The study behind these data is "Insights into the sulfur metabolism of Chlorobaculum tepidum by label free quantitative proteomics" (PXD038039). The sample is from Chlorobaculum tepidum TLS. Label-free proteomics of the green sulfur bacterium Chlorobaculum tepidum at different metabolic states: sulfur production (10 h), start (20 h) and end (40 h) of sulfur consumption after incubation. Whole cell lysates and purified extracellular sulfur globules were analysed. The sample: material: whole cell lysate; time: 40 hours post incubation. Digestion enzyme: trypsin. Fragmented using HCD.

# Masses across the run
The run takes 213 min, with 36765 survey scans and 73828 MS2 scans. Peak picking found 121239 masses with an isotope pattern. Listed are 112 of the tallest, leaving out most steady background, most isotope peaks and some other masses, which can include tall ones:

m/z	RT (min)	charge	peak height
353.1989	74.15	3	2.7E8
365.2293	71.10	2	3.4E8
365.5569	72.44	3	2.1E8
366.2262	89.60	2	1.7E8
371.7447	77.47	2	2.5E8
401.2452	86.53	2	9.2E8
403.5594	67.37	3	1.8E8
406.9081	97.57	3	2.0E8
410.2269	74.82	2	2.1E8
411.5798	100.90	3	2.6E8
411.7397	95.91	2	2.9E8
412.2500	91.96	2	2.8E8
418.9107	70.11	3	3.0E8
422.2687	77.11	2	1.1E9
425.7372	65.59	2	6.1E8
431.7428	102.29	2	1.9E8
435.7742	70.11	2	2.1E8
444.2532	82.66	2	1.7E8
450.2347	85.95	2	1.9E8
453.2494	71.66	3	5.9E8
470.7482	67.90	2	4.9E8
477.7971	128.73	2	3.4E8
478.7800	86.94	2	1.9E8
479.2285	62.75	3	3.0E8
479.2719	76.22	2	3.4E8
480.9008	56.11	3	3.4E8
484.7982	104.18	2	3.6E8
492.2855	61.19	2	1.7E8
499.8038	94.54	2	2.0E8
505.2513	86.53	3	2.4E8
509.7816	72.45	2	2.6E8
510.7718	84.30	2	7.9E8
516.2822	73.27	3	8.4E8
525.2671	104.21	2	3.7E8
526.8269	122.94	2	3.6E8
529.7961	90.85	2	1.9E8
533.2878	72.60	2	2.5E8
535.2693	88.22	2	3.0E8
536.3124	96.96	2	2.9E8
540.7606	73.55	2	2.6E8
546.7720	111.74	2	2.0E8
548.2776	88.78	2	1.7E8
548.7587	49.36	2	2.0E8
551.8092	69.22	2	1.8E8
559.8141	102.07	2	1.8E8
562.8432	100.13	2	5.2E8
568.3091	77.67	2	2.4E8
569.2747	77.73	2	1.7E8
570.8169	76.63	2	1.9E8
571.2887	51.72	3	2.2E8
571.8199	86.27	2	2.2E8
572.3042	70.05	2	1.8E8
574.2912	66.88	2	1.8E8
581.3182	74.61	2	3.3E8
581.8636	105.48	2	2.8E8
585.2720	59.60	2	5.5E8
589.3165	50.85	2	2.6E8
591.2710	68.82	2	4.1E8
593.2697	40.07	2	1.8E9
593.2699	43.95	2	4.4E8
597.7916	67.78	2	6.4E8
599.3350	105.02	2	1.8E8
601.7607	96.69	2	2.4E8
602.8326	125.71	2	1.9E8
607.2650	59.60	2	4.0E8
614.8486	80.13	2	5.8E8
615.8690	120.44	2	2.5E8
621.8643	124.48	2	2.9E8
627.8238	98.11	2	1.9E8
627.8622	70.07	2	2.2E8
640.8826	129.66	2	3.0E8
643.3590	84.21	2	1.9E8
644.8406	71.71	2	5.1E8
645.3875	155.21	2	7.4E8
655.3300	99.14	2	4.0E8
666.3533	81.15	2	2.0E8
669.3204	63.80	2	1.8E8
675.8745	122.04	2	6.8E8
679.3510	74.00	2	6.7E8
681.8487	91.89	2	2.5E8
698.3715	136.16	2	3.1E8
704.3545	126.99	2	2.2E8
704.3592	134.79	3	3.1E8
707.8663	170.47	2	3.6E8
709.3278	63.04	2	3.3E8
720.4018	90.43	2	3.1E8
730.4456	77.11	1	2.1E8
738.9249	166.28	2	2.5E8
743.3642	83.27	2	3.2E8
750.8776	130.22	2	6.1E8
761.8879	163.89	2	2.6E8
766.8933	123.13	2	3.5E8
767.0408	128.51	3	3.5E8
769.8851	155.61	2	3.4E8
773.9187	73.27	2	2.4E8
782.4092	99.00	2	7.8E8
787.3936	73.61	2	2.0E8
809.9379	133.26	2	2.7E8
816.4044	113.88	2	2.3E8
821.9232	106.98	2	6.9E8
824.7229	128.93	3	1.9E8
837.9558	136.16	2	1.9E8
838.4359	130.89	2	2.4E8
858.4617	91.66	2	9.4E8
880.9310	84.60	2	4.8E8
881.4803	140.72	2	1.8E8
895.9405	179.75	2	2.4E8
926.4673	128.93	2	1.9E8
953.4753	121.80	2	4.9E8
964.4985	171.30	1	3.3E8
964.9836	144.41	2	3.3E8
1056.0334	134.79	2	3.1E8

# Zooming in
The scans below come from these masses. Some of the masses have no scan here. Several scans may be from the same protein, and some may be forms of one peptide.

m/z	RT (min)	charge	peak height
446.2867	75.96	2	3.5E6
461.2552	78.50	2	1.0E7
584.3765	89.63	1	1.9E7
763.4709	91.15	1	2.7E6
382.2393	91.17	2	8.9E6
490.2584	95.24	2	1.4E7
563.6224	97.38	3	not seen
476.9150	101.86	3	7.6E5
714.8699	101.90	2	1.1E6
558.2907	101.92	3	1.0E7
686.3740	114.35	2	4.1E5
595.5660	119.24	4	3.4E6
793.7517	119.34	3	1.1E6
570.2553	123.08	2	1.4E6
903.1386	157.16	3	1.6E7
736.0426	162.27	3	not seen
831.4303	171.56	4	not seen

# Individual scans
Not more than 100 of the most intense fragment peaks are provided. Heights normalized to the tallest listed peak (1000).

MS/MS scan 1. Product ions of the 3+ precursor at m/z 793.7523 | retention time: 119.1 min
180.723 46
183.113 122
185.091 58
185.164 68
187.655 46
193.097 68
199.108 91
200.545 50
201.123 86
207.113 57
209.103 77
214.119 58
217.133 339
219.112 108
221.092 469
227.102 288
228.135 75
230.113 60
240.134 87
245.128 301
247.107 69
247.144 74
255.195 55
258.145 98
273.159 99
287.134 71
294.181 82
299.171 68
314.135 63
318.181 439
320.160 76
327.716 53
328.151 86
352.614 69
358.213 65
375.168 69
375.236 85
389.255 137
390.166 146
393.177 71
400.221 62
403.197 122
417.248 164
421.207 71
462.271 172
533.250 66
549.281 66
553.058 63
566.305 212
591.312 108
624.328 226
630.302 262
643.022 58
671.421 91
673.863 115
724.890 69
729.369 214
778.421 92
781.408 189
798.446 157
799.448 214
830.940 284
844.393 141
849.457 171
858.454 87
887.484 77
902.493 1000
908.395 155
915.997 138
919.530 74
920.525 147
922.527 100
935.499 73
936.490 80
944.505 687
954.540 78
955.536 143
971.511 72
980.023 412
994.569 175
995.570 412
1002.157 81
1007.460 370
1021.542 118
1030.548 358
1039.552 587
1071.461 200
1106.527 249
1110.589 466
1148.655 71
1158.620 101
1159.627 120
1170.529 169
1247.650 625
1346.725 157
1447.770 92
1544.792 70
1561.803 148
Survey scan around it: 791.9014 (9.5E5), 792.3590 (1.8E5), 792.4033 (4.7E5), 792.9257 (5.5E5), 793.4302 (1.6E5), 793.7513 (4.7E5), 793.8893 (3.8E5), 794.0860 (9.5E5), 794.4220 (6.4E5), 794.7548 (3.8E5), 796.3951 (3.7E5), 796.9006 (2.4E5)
Peaks accounted for: internal VT-18 = 183.113 | a2 = 193.097 | internal PT = 199.108 | internal VT = 201.123 | internal HA = 209.103 | internal VN = 214.119 | b2 = 221.092 | internal GGL = 228.135 | internal TAG = 230.113 | internal GVT-18 = 240.134 | internal GVT = 258.145 | internal TAGG = 287.134 | internal AGGL = 299.171 | b3 = 320.160 | y3-17 = 358.213 | y3 = 375.236 | b4-18 = 403.197 | b4 = 421.207 | y5 = 591.312 | y11(2+) = 624.328 | y12(2+) = 673.863 | y14(2+) = 781.408 | y15(2+) = 830.940 | y16(2+) = 887.484 | y8 = 902.493 | y17(2+) = 915.997 | y18-18(2+) = 935.499 | y18(2+) = 944.505 | y19-17(2+) = 971.511 | y19(2+) = 980.023 | y9-18 = 1021.542 | y20(2+) = 1030.548 | y9 = 1039.552 | y10 = 1110.589 | y11 = 1247.650 | y12 = 1346.725 | y13 = 1447.770 | y14-17 = 1544.792 | y14 = 1561.803
Hits:
#1 YGVTAGGLVNTVHAHPTLSETVR (confidence 0.99)

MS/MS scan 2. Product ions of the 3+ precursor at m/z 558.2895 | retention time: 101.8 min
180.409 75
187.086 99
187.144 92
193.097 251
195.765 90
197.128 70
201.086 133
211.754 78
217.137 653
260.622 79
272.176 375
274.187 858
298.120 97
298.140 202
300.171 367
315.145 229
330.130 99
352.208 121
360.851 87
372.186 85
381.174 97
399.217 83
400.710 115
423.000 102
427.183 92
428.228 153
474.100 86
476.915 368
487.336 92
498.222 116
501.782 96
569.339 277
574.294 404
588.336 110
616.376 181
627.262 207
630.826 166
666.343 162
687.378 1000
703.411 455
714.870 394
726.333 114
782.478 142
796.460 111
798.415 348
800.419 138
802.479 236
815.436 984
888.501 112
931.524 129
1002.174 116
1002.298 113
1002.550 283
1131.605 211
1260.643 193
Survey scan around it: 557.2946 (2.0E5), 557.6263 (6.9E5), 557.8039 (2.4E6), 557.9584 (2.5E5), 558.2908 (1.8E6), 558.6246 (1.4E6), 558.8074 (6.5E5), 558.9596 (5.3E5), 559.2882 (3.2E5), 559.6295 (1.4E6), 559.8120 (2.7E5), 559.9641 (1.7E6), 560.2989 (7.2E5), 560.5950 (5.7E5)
Peaks accounted for: a2 = 217.137 | internal PAE = 298.140 | internal AEE = 330.130 | y6(2+) = 352.208 | internal PAEE = 427.183 | y13(3+) = 476.915 | y4 = 487.336 | internal PAEEA = 498.222 | y9(2+) = 501.782 | y5 = 616.376 | internal PAEEAE = 627.262 | y11(2+) = 630.826 | y12(2+) = 666.343 | y6 = 703.411 | y13(2+) = 714.870 | y7 = 802.479 | y8 = 931.524 | y9 = 1002.550 | y10 = 1131.605 | y11 = 1260.643
Hits:
#1 MLPAEEAEVSEALKR (confidence 0.99)

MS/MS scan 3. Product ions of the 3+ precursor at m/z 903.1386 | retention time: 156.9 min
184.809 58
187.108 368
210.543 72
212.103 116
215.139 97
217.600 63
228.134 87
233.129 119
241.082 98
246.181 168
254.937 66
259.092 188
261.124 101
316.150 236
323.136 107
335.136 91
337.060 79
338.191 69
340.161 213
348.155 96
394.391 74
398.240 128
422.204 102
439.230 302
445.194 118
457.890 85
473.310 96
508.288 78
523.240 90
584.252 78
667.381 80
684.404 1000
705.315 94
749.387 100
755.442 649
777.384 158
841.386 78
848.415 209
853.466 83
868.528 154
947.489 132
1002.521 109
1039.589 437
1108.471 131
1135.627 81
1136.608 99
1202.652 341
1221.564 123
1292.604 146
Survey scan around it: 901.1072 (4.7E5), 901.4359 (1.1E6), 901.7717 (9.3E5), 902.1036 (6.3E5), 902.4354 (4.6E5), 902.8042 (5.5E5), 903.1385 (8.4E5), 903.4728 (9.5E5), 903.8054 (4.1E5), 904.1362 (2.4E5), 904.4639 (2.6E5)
Peaks accounted for: no ion series assigned
Hits: not identified
A peptide near this m/z would explain some peaks: SVEEPYSTTGGLAVLYGNLAPNGAVVK (3+), giving b2 = 187.108 | y2 = 246.181 | b3 = 316.150 | b4 = 445.194 | y5 = 473.310 | y7 = 684.404 | y8 = 755.442 | y9 = 868.528 | y11 = 1039.589 | y12 = 1202.652 | b12 = 1221.564 | b13 = 1292.604

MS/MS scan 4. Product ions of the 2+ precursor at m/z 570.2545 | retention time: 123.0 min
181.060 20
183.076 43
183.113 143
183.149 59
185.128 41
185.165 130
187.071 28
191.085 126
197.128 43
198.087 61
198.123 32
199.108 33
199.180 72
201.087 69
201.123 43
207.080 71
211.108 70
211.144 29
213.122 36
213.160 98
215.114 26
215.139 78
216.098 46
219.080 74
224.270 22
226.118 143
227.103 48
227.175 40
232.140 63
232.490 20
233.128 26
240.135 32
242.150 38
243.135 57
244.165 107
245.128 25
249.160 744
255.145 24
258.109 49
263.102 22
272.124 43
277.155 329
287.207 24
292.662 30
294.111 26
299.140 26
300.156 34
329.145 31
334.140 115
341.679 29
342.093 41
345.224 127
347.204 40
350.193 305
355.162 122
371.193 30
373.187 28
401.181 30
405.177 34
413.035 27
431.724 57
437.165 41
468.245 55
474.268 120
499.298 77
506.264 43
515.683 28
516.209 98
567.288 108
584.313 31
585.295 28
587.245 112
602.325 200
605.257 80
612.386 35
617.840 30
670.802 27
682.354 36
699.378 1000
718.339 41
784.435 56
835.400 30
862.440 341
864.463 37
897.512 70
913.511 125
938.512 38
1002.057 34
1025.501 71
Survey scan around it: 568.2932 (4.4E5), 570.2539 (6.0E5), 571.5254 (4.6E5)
Peaks accounted for: b2-18 = 183.076 | b2 = 201.087 | y2 = 207.080 | b3 = 272.124 | y3 = 294.111 | b4-18 = 401.181 | b5-18 = 516.209 | b6-18 = 587.245 | b6 = 605.257 | b7 = 718.339
Hits:
#1 EAAFDALQSMG (confidence 0.90)

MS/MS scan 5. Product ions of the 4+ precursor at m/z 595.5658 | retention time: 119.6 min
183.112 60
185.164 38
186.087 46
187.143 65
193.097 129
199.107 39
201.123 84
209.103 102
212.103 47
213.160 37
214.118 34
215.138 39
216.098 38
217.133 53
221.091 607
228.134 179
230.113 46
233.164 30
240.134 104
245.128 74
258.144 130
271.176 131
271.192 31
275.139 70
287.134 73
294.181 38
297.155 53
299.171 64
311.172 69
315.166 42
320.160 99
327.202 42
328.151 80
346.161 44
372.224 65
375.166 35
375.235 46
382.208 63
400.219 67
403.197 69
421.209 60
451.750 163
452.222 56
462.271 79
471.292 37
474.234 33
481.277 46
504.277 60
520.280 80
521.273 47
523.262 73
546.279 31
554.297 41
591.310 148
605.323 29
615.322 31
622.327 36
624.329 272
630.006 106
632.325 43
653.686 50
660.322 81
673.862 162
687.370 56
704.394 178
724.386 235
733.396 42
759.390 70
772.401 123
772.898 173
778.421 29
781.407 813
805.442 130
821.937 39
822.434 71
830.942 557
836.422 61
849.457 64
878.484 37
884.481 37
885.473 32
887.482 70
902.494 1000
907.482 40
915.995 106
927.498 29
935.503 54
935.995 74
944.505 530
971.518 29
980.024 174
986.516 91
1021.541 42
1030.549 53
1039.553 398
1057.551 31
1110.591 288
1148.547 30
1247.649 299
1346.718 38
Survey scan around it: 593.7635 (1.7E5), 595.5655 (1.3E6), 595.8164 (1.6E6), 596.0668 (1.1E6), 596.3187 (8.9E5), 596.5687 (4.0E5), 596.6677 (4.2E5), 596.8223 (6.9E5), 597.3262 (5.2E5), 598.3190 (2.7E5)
Same neutral mass as scan 1, in a different charge state. Shared peaks include scan 1's y12(2+), y14(2+), y15(2+), y16(2+), y17(2+), y18(2+), y19(2+) and y20(2+).
Peaks accounted for: internal VT-18 = 183.112 | internal LV-28 = 185.164 | internal AGG = 186.087 | internal TL-28 = 187.143 | a2 = 193.097 | internal PT = 199.107 | internal VT = 201.123 | internal HA = 209.103 | internal TAG-18 = 212.103 | internal LV = 213.160 | internal VN = 214.118 | internal TL = 215.138 | internal NT = 216.098 | b2 = 221.091 | internal GGL = 228.134 | internal TAG = 230.113 | internal GVT-18 = 240.134 | internal GVT = 258.144 | internal TAGG = 287.134 | internal VNT-18 = 297.155 | internal AGGL = 299.171 | internal VNT = 315.166 | b3 = 320.160 | internal LVN = 327.202 | internal HAH = 346.161 | y3 = 375.235 | b4-18 = 403.197 | b4 = 421.209 | y8(2+) = 451.750 | internal NTVH = 452.222 | b5-18 = 474.234 | y4 = 504.277 | y9(2+) = 520.280 | y14(3+) = 521.273 | y15(3+) = 554.297 | y5 = 591.310 | y11-18(2+) = 615.322 | y11(2+) = 624.329 | y18(3+) = 630.006 | y19(3+) = 653.686 | y12(2+) = 673.862 | y20(3+) = 687.370 | y6 = 704.394 | y13(2+) = 724.386 | y14-18(2+) = 772.401 | y14-17(2+) = 772.898 | y14(2+) = 781.407 | y7 = 805.442 | y15-18(2+) = 821.937 | y15-17(2+) = 822.434 | y15(2+) = 830.942 | y16-18(2+) = 878.484 | y8-18 = 884.481 | y8-17 = 885.473 | y16(2+) = 887.482 | y8 = 902.494 | y17-17(2+) = 907.482 | y17(2+) = 915.995 | y18-18(2+) = 935.503 | y18-17(2+) = 935.995 | y18(2+) = 944.505 | y19-17(2+) = 971.518 | y19(2+) = 980.024 | y9-18 = 1021.541 | y20(2+) = 1030.549 | y9 = 1039.553 | y10 = 1110.591 | y11 = 1247.649 | y12 = 1346.718
Hits:
#1 YGVTAGGLVNTVHAHPTLSETVR (confidence 0.99)

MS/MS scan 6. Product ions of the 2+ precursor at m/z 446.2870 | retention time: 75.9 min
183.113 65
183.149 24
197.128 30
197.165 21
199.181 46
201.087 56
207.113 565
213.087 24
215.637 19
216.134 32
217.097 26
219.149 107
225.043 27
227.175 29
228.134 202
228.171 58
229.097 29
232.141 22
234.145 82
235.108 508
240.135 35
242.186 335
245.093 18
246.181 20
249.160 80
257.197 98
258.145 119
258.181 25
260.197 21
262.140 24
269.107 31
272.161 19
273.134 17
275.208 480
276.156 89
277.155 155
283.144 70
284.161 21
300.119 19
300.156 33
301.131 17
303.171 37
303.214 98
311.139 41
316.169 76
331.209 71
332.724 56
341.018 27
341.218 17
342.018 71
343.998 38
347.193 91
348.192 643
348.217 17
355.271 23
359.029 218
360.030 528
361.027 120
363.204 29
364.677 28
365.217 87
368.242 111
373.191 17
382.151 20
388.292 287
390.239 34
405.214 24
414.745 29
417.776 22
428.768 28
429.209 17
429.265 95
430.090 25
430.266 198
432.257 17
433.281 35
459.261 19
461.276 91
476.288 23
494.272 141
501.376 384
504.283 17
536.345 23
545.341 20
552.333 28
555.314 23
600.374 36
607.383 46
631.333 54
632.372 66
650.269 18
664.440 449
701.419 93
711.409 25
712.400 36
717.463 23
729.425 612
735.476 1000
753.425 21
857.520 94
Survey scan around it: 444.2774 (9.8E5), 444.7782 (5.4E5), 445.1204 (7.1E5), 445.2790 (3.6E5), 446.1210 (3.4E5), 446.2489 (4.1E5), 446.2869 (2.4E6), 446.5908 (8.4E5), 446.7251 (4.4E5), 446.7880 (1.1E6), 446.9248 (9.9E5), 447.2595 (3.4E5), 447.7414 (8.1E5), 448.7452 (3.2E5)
Peaks accounted for: b3 = 228.134 | y2-18 = 257.197 | y2-17 = 258.181 | y2 = 275.208 | y5(2+) = 332.724 | internal AYL = 348.192 | internal LLK = 355.271 | y6(2+) = 368.242 | b4-18 = 373.191 | y3 = 388.292 | internal YLL = 390.239 | y7(2+) = 417.776 | internal AYLL = 461.276 | a5 = 476.288 | y4 = 501.376 | b5 = 504.283 | y5 = 664.440 | y6 = 735.476
Hits:
#1 GVAYLLKK (confidence 0.99)
Likely co-fragmented peptide: AYFVKPSIEKR (3+), giving b2 = 235.108 | y2 = 303.214 | y3 = 432.257 | y4 = 545.341 | y5 = 632.372 | y6 = 729.425 | y7 = 857.520

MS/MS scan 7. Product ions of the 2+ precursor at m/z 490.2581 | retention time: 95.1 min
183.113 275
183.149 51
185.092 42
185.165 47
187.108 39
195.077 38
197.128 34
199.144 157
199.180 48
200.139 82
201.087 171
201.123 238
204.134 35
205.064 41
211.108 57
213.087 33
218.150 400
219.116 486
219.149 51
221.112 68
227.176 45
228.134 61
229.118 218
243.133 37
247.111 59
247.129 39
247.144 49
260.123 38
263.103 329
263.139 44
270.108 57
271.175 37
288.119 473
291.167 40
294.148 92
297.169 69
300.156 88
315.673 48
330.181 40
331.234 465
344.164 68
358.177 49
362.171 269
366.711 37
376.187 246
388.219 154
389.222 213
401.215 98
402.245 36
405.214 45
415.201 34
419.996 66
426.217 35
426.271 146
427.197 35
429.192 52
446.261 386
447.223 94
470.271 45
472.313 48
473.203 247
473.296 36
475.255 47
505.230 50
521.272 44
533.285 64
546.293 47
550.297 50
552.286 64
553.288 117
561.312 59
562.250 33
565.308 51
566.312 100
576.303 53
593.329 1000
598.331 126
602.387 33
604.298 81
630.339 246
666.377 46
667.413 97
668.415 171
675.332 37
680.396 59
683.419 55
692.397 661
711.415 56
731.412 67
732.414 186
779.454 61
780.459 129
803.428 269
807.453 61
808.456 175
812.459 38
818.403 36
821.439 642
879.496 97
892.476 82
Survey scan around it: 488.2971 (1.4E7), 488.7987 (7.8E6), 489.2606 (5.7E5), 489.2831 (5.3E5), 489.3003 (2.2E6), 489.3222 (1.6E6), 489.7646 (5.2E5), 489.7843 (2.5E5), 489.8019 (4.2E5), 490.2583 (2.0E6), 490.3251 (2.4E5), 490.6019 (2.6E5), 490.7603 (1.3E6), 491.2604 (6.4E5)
Peaks accounted for: y2-18 = 200.139 | y2-17 = 201.123 | y2 = 218.150 | a3 = 260.123 | b3-18 = 270.108 | b3 = 288.119 | y5(2+) = 297.169 | internal AEV = 300.156 | y3 = 331.234 | internal EVF-18 = 358.177 | internal VFD = 362.171 | internal EVF = 376.187 | y4 = 446.261 | internal AEVF = 447.223 | internal VFDL = 475.255 | y5-17 = 576.303 | y5 = 593.329 | y6 = 692.397 | y7-18 = 803.428 | y7 = 821.439 | y8 = 892.476
Hits:
#1 SAEVFDLAK (confidence 0.99)

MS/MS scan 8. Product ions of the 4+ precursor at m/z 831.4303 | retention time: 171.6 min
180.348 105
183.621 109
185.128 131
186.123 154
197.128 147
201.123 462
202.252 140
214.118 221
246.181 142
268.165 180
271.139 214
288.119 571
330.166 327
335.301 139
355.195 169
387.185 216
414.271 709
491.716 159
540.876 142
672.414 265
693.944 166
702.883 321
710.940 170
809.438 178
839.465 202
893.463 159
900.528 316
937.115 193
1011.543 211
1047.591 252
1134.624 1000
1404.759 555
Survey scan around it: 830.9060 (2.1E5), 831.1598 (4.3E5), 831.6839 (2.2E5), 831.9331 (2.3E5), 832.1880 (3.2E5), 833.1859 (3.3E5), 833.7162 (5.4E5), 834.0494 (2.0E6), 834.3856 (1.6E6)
Peaks accounted for: internal LA = 185.128 | internal VN-28 = 186.123 | internal VN = 214.118 | internal GVN = 271.139 | b3 = 288.119 | b4 = 387.185 | y6 = 672.414 | y13(2+) = 702.883 | y15(2+) = 809.438 | y8 = 900.528 | y19(2+) = 1011.543 | y9 = 1047.591 | y10 = 1134.624 | y13 = 1404.759
Hits:
#1 SAEVFDLAKNPETFGVNVGNVSFDLAQAVKR (confidence 0.90)

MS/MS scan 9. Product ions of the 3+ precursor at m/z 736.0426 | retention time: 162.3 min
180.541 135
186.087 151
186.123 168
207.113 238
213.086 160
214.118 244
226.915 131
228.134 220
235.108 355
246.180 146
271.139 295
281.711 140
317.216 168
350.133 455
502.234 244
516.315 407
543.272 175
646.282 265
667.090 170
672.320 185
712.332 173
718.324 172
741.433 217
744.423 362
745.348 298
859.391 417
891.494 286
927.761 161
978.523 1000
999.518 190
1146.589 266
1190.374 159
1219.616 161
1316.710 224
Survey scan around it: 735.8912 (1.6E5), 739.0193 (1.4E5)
Peaks accounted for: y2 = 246.180 | internal GVN = 271.139 | y3 = 317.216 | internal SFD = 350.133 | y5 = 516.315 | b6 = 646.282 | y7 = 744.423 | b7 = 745.348 | b8 = 859.391 | y8 = 891.494 | y9 = 978.523
Hits:
#1 NPETFGVNVGNVSFDLAQAVK (confidence 0.90)

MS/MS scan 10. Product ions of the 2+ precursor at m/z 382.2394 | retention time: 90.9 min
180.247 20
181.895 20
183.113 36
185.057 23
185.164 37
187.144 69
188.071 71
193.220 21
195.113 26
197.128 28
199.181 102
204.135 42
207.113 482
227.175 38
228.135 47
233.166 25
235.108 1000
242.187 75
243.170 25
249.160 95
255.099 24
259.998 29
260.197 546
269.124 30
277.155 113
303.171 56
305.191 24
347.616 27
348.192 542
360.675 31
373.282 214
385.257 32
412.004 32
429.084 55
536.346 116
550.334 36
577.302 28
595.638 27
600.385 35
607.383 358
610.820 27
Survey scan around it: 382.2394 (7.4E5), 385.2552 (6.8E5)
Compared with scan 6, the neutral mass is about 128.10 Da lighter. Recurring here: that scan's b3. Moved by the same mass: scan 6's y3 to 260.197 (y2 here), y4 to 373.282 (y3 here), y5 to 536.346 (y4 here), y6 to 607.383 (y5 here).
Peaks accounted for: b3 = 228.135 | y2-18 = 242.187 | y2-17 = 243.170 | y2 = 260.197 | internal AYL = 348.192 | y3 = 373.282 | y4 = 536.346 | y5 = 607.383
Hits:
#1 GVAYLLK (confidence 0.95)

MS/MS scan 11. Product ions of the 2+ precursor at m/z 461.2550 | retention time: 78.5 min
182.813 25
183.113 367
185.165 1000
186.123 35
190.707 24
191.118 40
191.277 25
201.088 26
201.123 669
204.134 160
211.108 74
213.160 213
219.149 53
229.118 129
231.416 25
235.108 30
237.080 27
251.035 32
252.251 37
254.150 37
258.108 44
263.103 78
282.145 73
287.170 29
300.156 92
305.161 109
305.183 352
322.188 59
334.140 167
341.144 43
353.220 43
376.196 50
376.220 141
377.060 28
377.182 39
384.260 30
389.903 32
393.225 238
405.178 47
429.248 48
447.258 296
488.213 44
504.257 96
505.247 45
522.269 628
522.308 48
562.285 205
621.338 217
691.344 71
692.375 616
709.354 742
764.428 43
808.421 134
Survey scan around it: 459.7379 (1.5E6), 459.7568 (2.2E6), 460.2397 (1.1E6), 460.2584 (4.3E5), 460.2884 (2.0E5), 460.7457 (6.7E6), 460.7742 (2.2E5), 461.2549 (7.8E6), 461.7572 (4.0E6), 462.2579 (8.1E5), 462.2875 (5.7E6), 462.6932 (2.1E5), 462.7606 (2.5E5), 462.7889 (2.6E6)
Peaks accounted for: a2 = 185.165 | y2-18 = 186.123 | y2 = 204.134 | b2 = 213.160 | internal FD-28 = 235.108 | internal DAA = 258.108 | internal FD = 263.103 | y3-18 = 287.170 | y3 = 305.183 | internal FDA = 334.140 | y4 = 376.220 | internal FDAA = 405.178 | y5-18 = 429.248 | y5 = 447.258 | y6 = 562.285 | y7-18 = 691.344 | y7 = 709.354 | y8 = 808.421
Hits:
#1 LVFDAATGK (confidence 0.99)
Likely co-fragmented peptide: EVAVEAFR (2+), giving b2 = 229.118 | b3 = 300.156 | y2 = 322.188 | y3 = 393.225 | y4 = 522.269 | y5 = 621.338 | y6 = 692.375

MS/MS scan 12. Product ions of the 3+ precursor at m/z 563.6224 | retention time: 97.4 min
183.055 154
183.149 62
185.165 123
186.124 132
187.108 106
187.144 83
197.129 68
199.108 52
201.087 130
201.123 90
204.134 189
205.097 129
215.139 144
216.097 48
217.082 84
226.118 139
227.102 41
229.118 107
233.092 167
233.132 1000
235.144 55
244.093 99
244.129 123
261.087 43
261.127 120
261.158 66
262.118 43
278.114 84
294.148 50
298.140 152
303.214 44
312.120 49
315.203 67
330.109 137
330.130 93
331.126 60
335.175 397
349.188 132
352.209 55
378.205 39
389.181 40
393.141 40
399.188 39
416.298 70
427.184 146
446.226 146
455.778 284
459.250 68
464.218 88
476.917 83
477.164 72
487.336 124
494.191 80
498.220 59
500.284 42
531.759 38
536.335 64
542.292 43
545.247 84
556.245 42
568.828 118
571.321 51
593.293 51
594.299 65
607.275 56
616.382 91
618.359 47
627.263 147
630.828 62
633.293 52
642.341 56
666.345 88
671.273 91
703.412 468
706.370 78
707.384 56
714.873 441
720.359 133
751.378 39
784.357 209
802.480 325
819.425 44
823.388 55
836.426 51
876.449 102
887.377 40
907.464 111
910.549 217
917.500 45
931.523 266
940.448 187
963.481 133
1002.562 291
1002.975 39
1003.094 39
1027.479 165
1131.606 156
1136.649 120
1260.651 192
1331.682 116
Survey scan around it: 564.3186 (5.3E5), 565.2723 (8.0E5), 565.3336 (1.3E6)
Relative to scan 2, the neutral mass is about 16.00 Da heavier. Shared peaks include that scan's y8, y9, y10, y11, y11(2+), y12(2+), y13(2+) and y13(3+).
Peaks accounted for: b2-64 = 197.129 | a2 = 233.132 | b2 = 261.127 | internal PAE = 298.140 | y2 = 303.214 | internal AEE-18 = 312.120 | internal AEE = 330.130 | y6(2+) = 352.209 | y3 = 416.298 | internal PAEE = 427.184 | y13(3+) = 476.917 | y4 = 487.336 | internal PAEEA = 498.220 | p-64(3+) = 542.292 | y5 = 616.382 | internal PAEEAE = 627.263 | y11(2+) = 630.828 | y12(2+) = 666.345 | y6 = 703.412 | y13(2+) = 714.873 | y7 = 802.480 | b8-64 = 823.388 | b8 = 887.377 | y8 = 931.523 | y9 = 1002.562 | y10 = 1131.606 | y11 = 1260.651 | y12 = 1331.682
Hits:
#1 M[+15.9949]LPAEEAEVSEALKR (confidence 0.99)

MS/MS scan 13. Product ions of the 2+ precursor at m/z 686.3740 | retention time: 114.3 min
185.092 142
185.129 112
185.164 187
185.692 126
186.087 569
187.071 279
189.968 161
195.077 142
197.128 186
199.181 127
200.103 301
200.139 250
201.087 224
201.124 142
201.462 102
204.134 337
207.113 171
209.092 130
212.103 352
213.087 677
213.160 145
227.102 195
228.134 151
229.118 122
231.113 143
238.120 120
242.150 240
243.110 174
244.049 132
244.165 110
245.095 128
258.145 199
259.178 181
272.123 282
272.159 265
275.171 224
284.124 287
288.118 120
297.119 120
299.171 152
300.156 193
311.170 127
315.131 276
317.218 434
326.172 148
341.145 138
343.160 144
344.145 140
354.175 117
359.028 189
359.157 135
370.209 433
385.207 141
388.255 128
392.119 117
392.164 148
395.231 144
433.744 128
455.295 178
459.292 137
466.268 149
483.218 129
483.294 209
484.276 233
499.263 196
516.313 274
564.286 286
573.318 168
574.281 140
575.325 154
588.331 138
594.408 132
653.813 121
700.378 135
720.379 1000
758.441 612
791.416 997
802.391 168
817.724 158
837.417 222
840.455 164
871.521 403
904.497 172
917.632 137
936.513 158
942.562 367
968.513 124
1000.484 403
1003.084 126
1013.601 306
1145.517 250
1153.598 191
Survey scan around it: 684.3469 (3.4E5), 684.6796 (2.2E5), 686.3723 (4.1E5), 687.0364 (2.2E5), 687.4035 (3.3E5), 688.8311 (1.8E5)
Peaks accounted for: y2 = 204.134 | b3-18 = 212.103 | y3-17 = 258.145 | y3 = 275.171 | b4-18 = 341.145 | b4 = 359.157 | y4 = 388.255 | y5 = 459.292 | b6-18 = 483.218 | y6 = 588.331 | y8 = 758.441 | y9 = 871.521 | y10 = 942.562 | y11 = 1013.601
Hits:
#1 ASAEAAIAVEAIAGK (confidence 0.90)
Likely co-fragmented peptide: ANLDKANLAGANLAGVNFQR (3+), giving b2 = 186.087 | b3 = 299.171 | y4 = 564.286 | y6 = 720.379 | y7 = 791.416 | b8 = 840.455 | y8 = 904.497 | b10 = 968.513 | b12 = 1153.598

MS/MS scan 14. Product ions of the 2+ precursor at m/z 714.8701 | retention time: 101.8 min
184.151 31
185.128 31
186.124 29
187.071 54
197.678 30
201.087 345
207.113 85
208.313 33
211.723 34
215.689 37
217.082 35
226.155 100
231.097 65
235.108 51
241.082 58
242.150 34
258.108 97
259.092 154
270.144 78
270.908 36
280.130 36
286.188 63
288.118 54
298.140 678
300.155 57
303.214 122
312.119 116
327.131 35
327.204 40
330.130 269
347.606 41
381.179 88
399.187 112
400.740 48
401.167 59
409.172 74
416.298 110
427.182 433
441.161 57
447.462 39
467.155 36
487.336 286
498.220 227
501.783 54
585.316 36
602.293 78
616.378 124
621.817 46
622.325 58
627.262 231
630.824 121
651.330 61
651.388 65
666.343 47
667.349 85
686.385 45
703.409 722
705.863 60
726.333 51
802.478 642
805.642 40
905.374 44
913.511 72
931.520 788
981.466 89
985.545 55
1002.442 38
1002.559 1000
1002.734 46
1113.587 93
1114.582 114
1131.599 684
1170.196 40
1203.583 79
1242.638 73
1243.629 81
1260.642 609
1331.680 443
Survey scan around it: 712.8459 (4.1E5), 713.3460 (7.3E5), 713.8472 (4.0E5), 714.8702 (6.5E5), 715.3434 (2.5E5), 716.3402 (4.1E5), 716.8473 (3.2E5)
Against scan 2, the neutral mass is about 244.12 Da lighter. The two peak together, so the shorter may have broken off the longer in the ion source. Shared peaks include that scan's y7, y8, y9, y9(2+), y10, y11, y11(2+) and y12(2+).
Peaks accounted for: internal AL = 185.128 | internal AE = 201.087 | internal SE = 217.082 | internal EE-28 = 231.097 | internal EE-18 = 241.082 | internal EE = 259.092 | a3 = 270.144 | b3-18 = 280.130 | y2-17 = 286.188 | internal SEA = 288.118 | b3 = 298.140 | internal AEV = 300.155 | y2 = 303.214 | internal AEE-18 = 312.119 | internal AEE = 330.130 | a4 = 399.187 | internal AEEA = 401.167 | b4-18 = 409.172 | y3 = 416.298 | b4 = 427.182 | y4 = 487.336 | b5 = 498.220 | y9(2+) = 501.783 | y5 = 616.378 | y11-18(2+) = 621.817 | b6 = 627.262 | y11(2+) = 630.824 | y12(2+) = 666.343 | y6-17 = 686.385 | y6 = 703.409 | p-18(2+) = 705.863 | b7 = 726.333 | y7 = 802.478 | y8-18 = 913.511 | y8 = 931.520 | y9 = 1002.559 | y10-18 = 1113.587 | y10-17 = 1114.582 | y10 = 1131.599 | y11-18 = 1242.638 | y11 = 1260.642 | y12 = 1331.680
Hits:
#1 PAEEAEVSEALKR (confidence 0.99)

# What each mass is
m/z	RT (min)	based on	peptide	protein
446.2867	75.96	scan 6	GVAYLLKK	lpd
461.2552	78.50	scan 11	LVFDAATGK	lpd
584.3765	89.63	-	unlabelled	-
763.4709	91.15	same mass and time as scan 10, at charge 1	GVAYLLK	lpd
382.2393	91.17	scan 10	GVAYLLK	lpd
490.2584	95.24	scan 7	SAEVFDLAK	lpd
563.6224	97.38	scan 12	M[+15.9949]LPAEEAEVSEALKR	lpd
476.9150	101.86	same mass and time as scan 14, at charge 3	PAEEAEVSEALKR	lpd
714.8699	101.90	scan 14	PAEEAEVSEALKR	lpd
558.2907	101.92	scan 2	MLPAEEAEVSEALKR	lpd
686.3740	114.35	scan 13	ASAEAAIAVEAIAGK	lpd
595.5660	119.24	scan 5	YGVTAGGLVNTVHAHPTLSETVR	lpd
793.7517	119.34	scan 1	YGVTAGGLVNTVHAHPTLSETVR	lpd
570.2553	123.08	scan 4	EAAFDALQSMG	lpd
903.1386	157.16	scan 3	unlabelled	-
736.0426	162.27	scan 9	NPETFGVNVGNVSFDLAQAVK	lpd
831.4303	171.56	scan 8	SAEVFDLAKNPETFGVNVGNVSFDLAQAVKR	lpd

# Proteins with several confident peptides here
- Scans 1, 2, 4, 5, 6, 7, 8, 9, 10, 11, 12, 13 and 14: 11 peptides of Dihydrolipoyl dehydrogenase (lpd, Q8KCW2). These scans cover residues 62-92, 103-110, 214-228, 328-342, 404-412 and 436-469 of its 469 residues.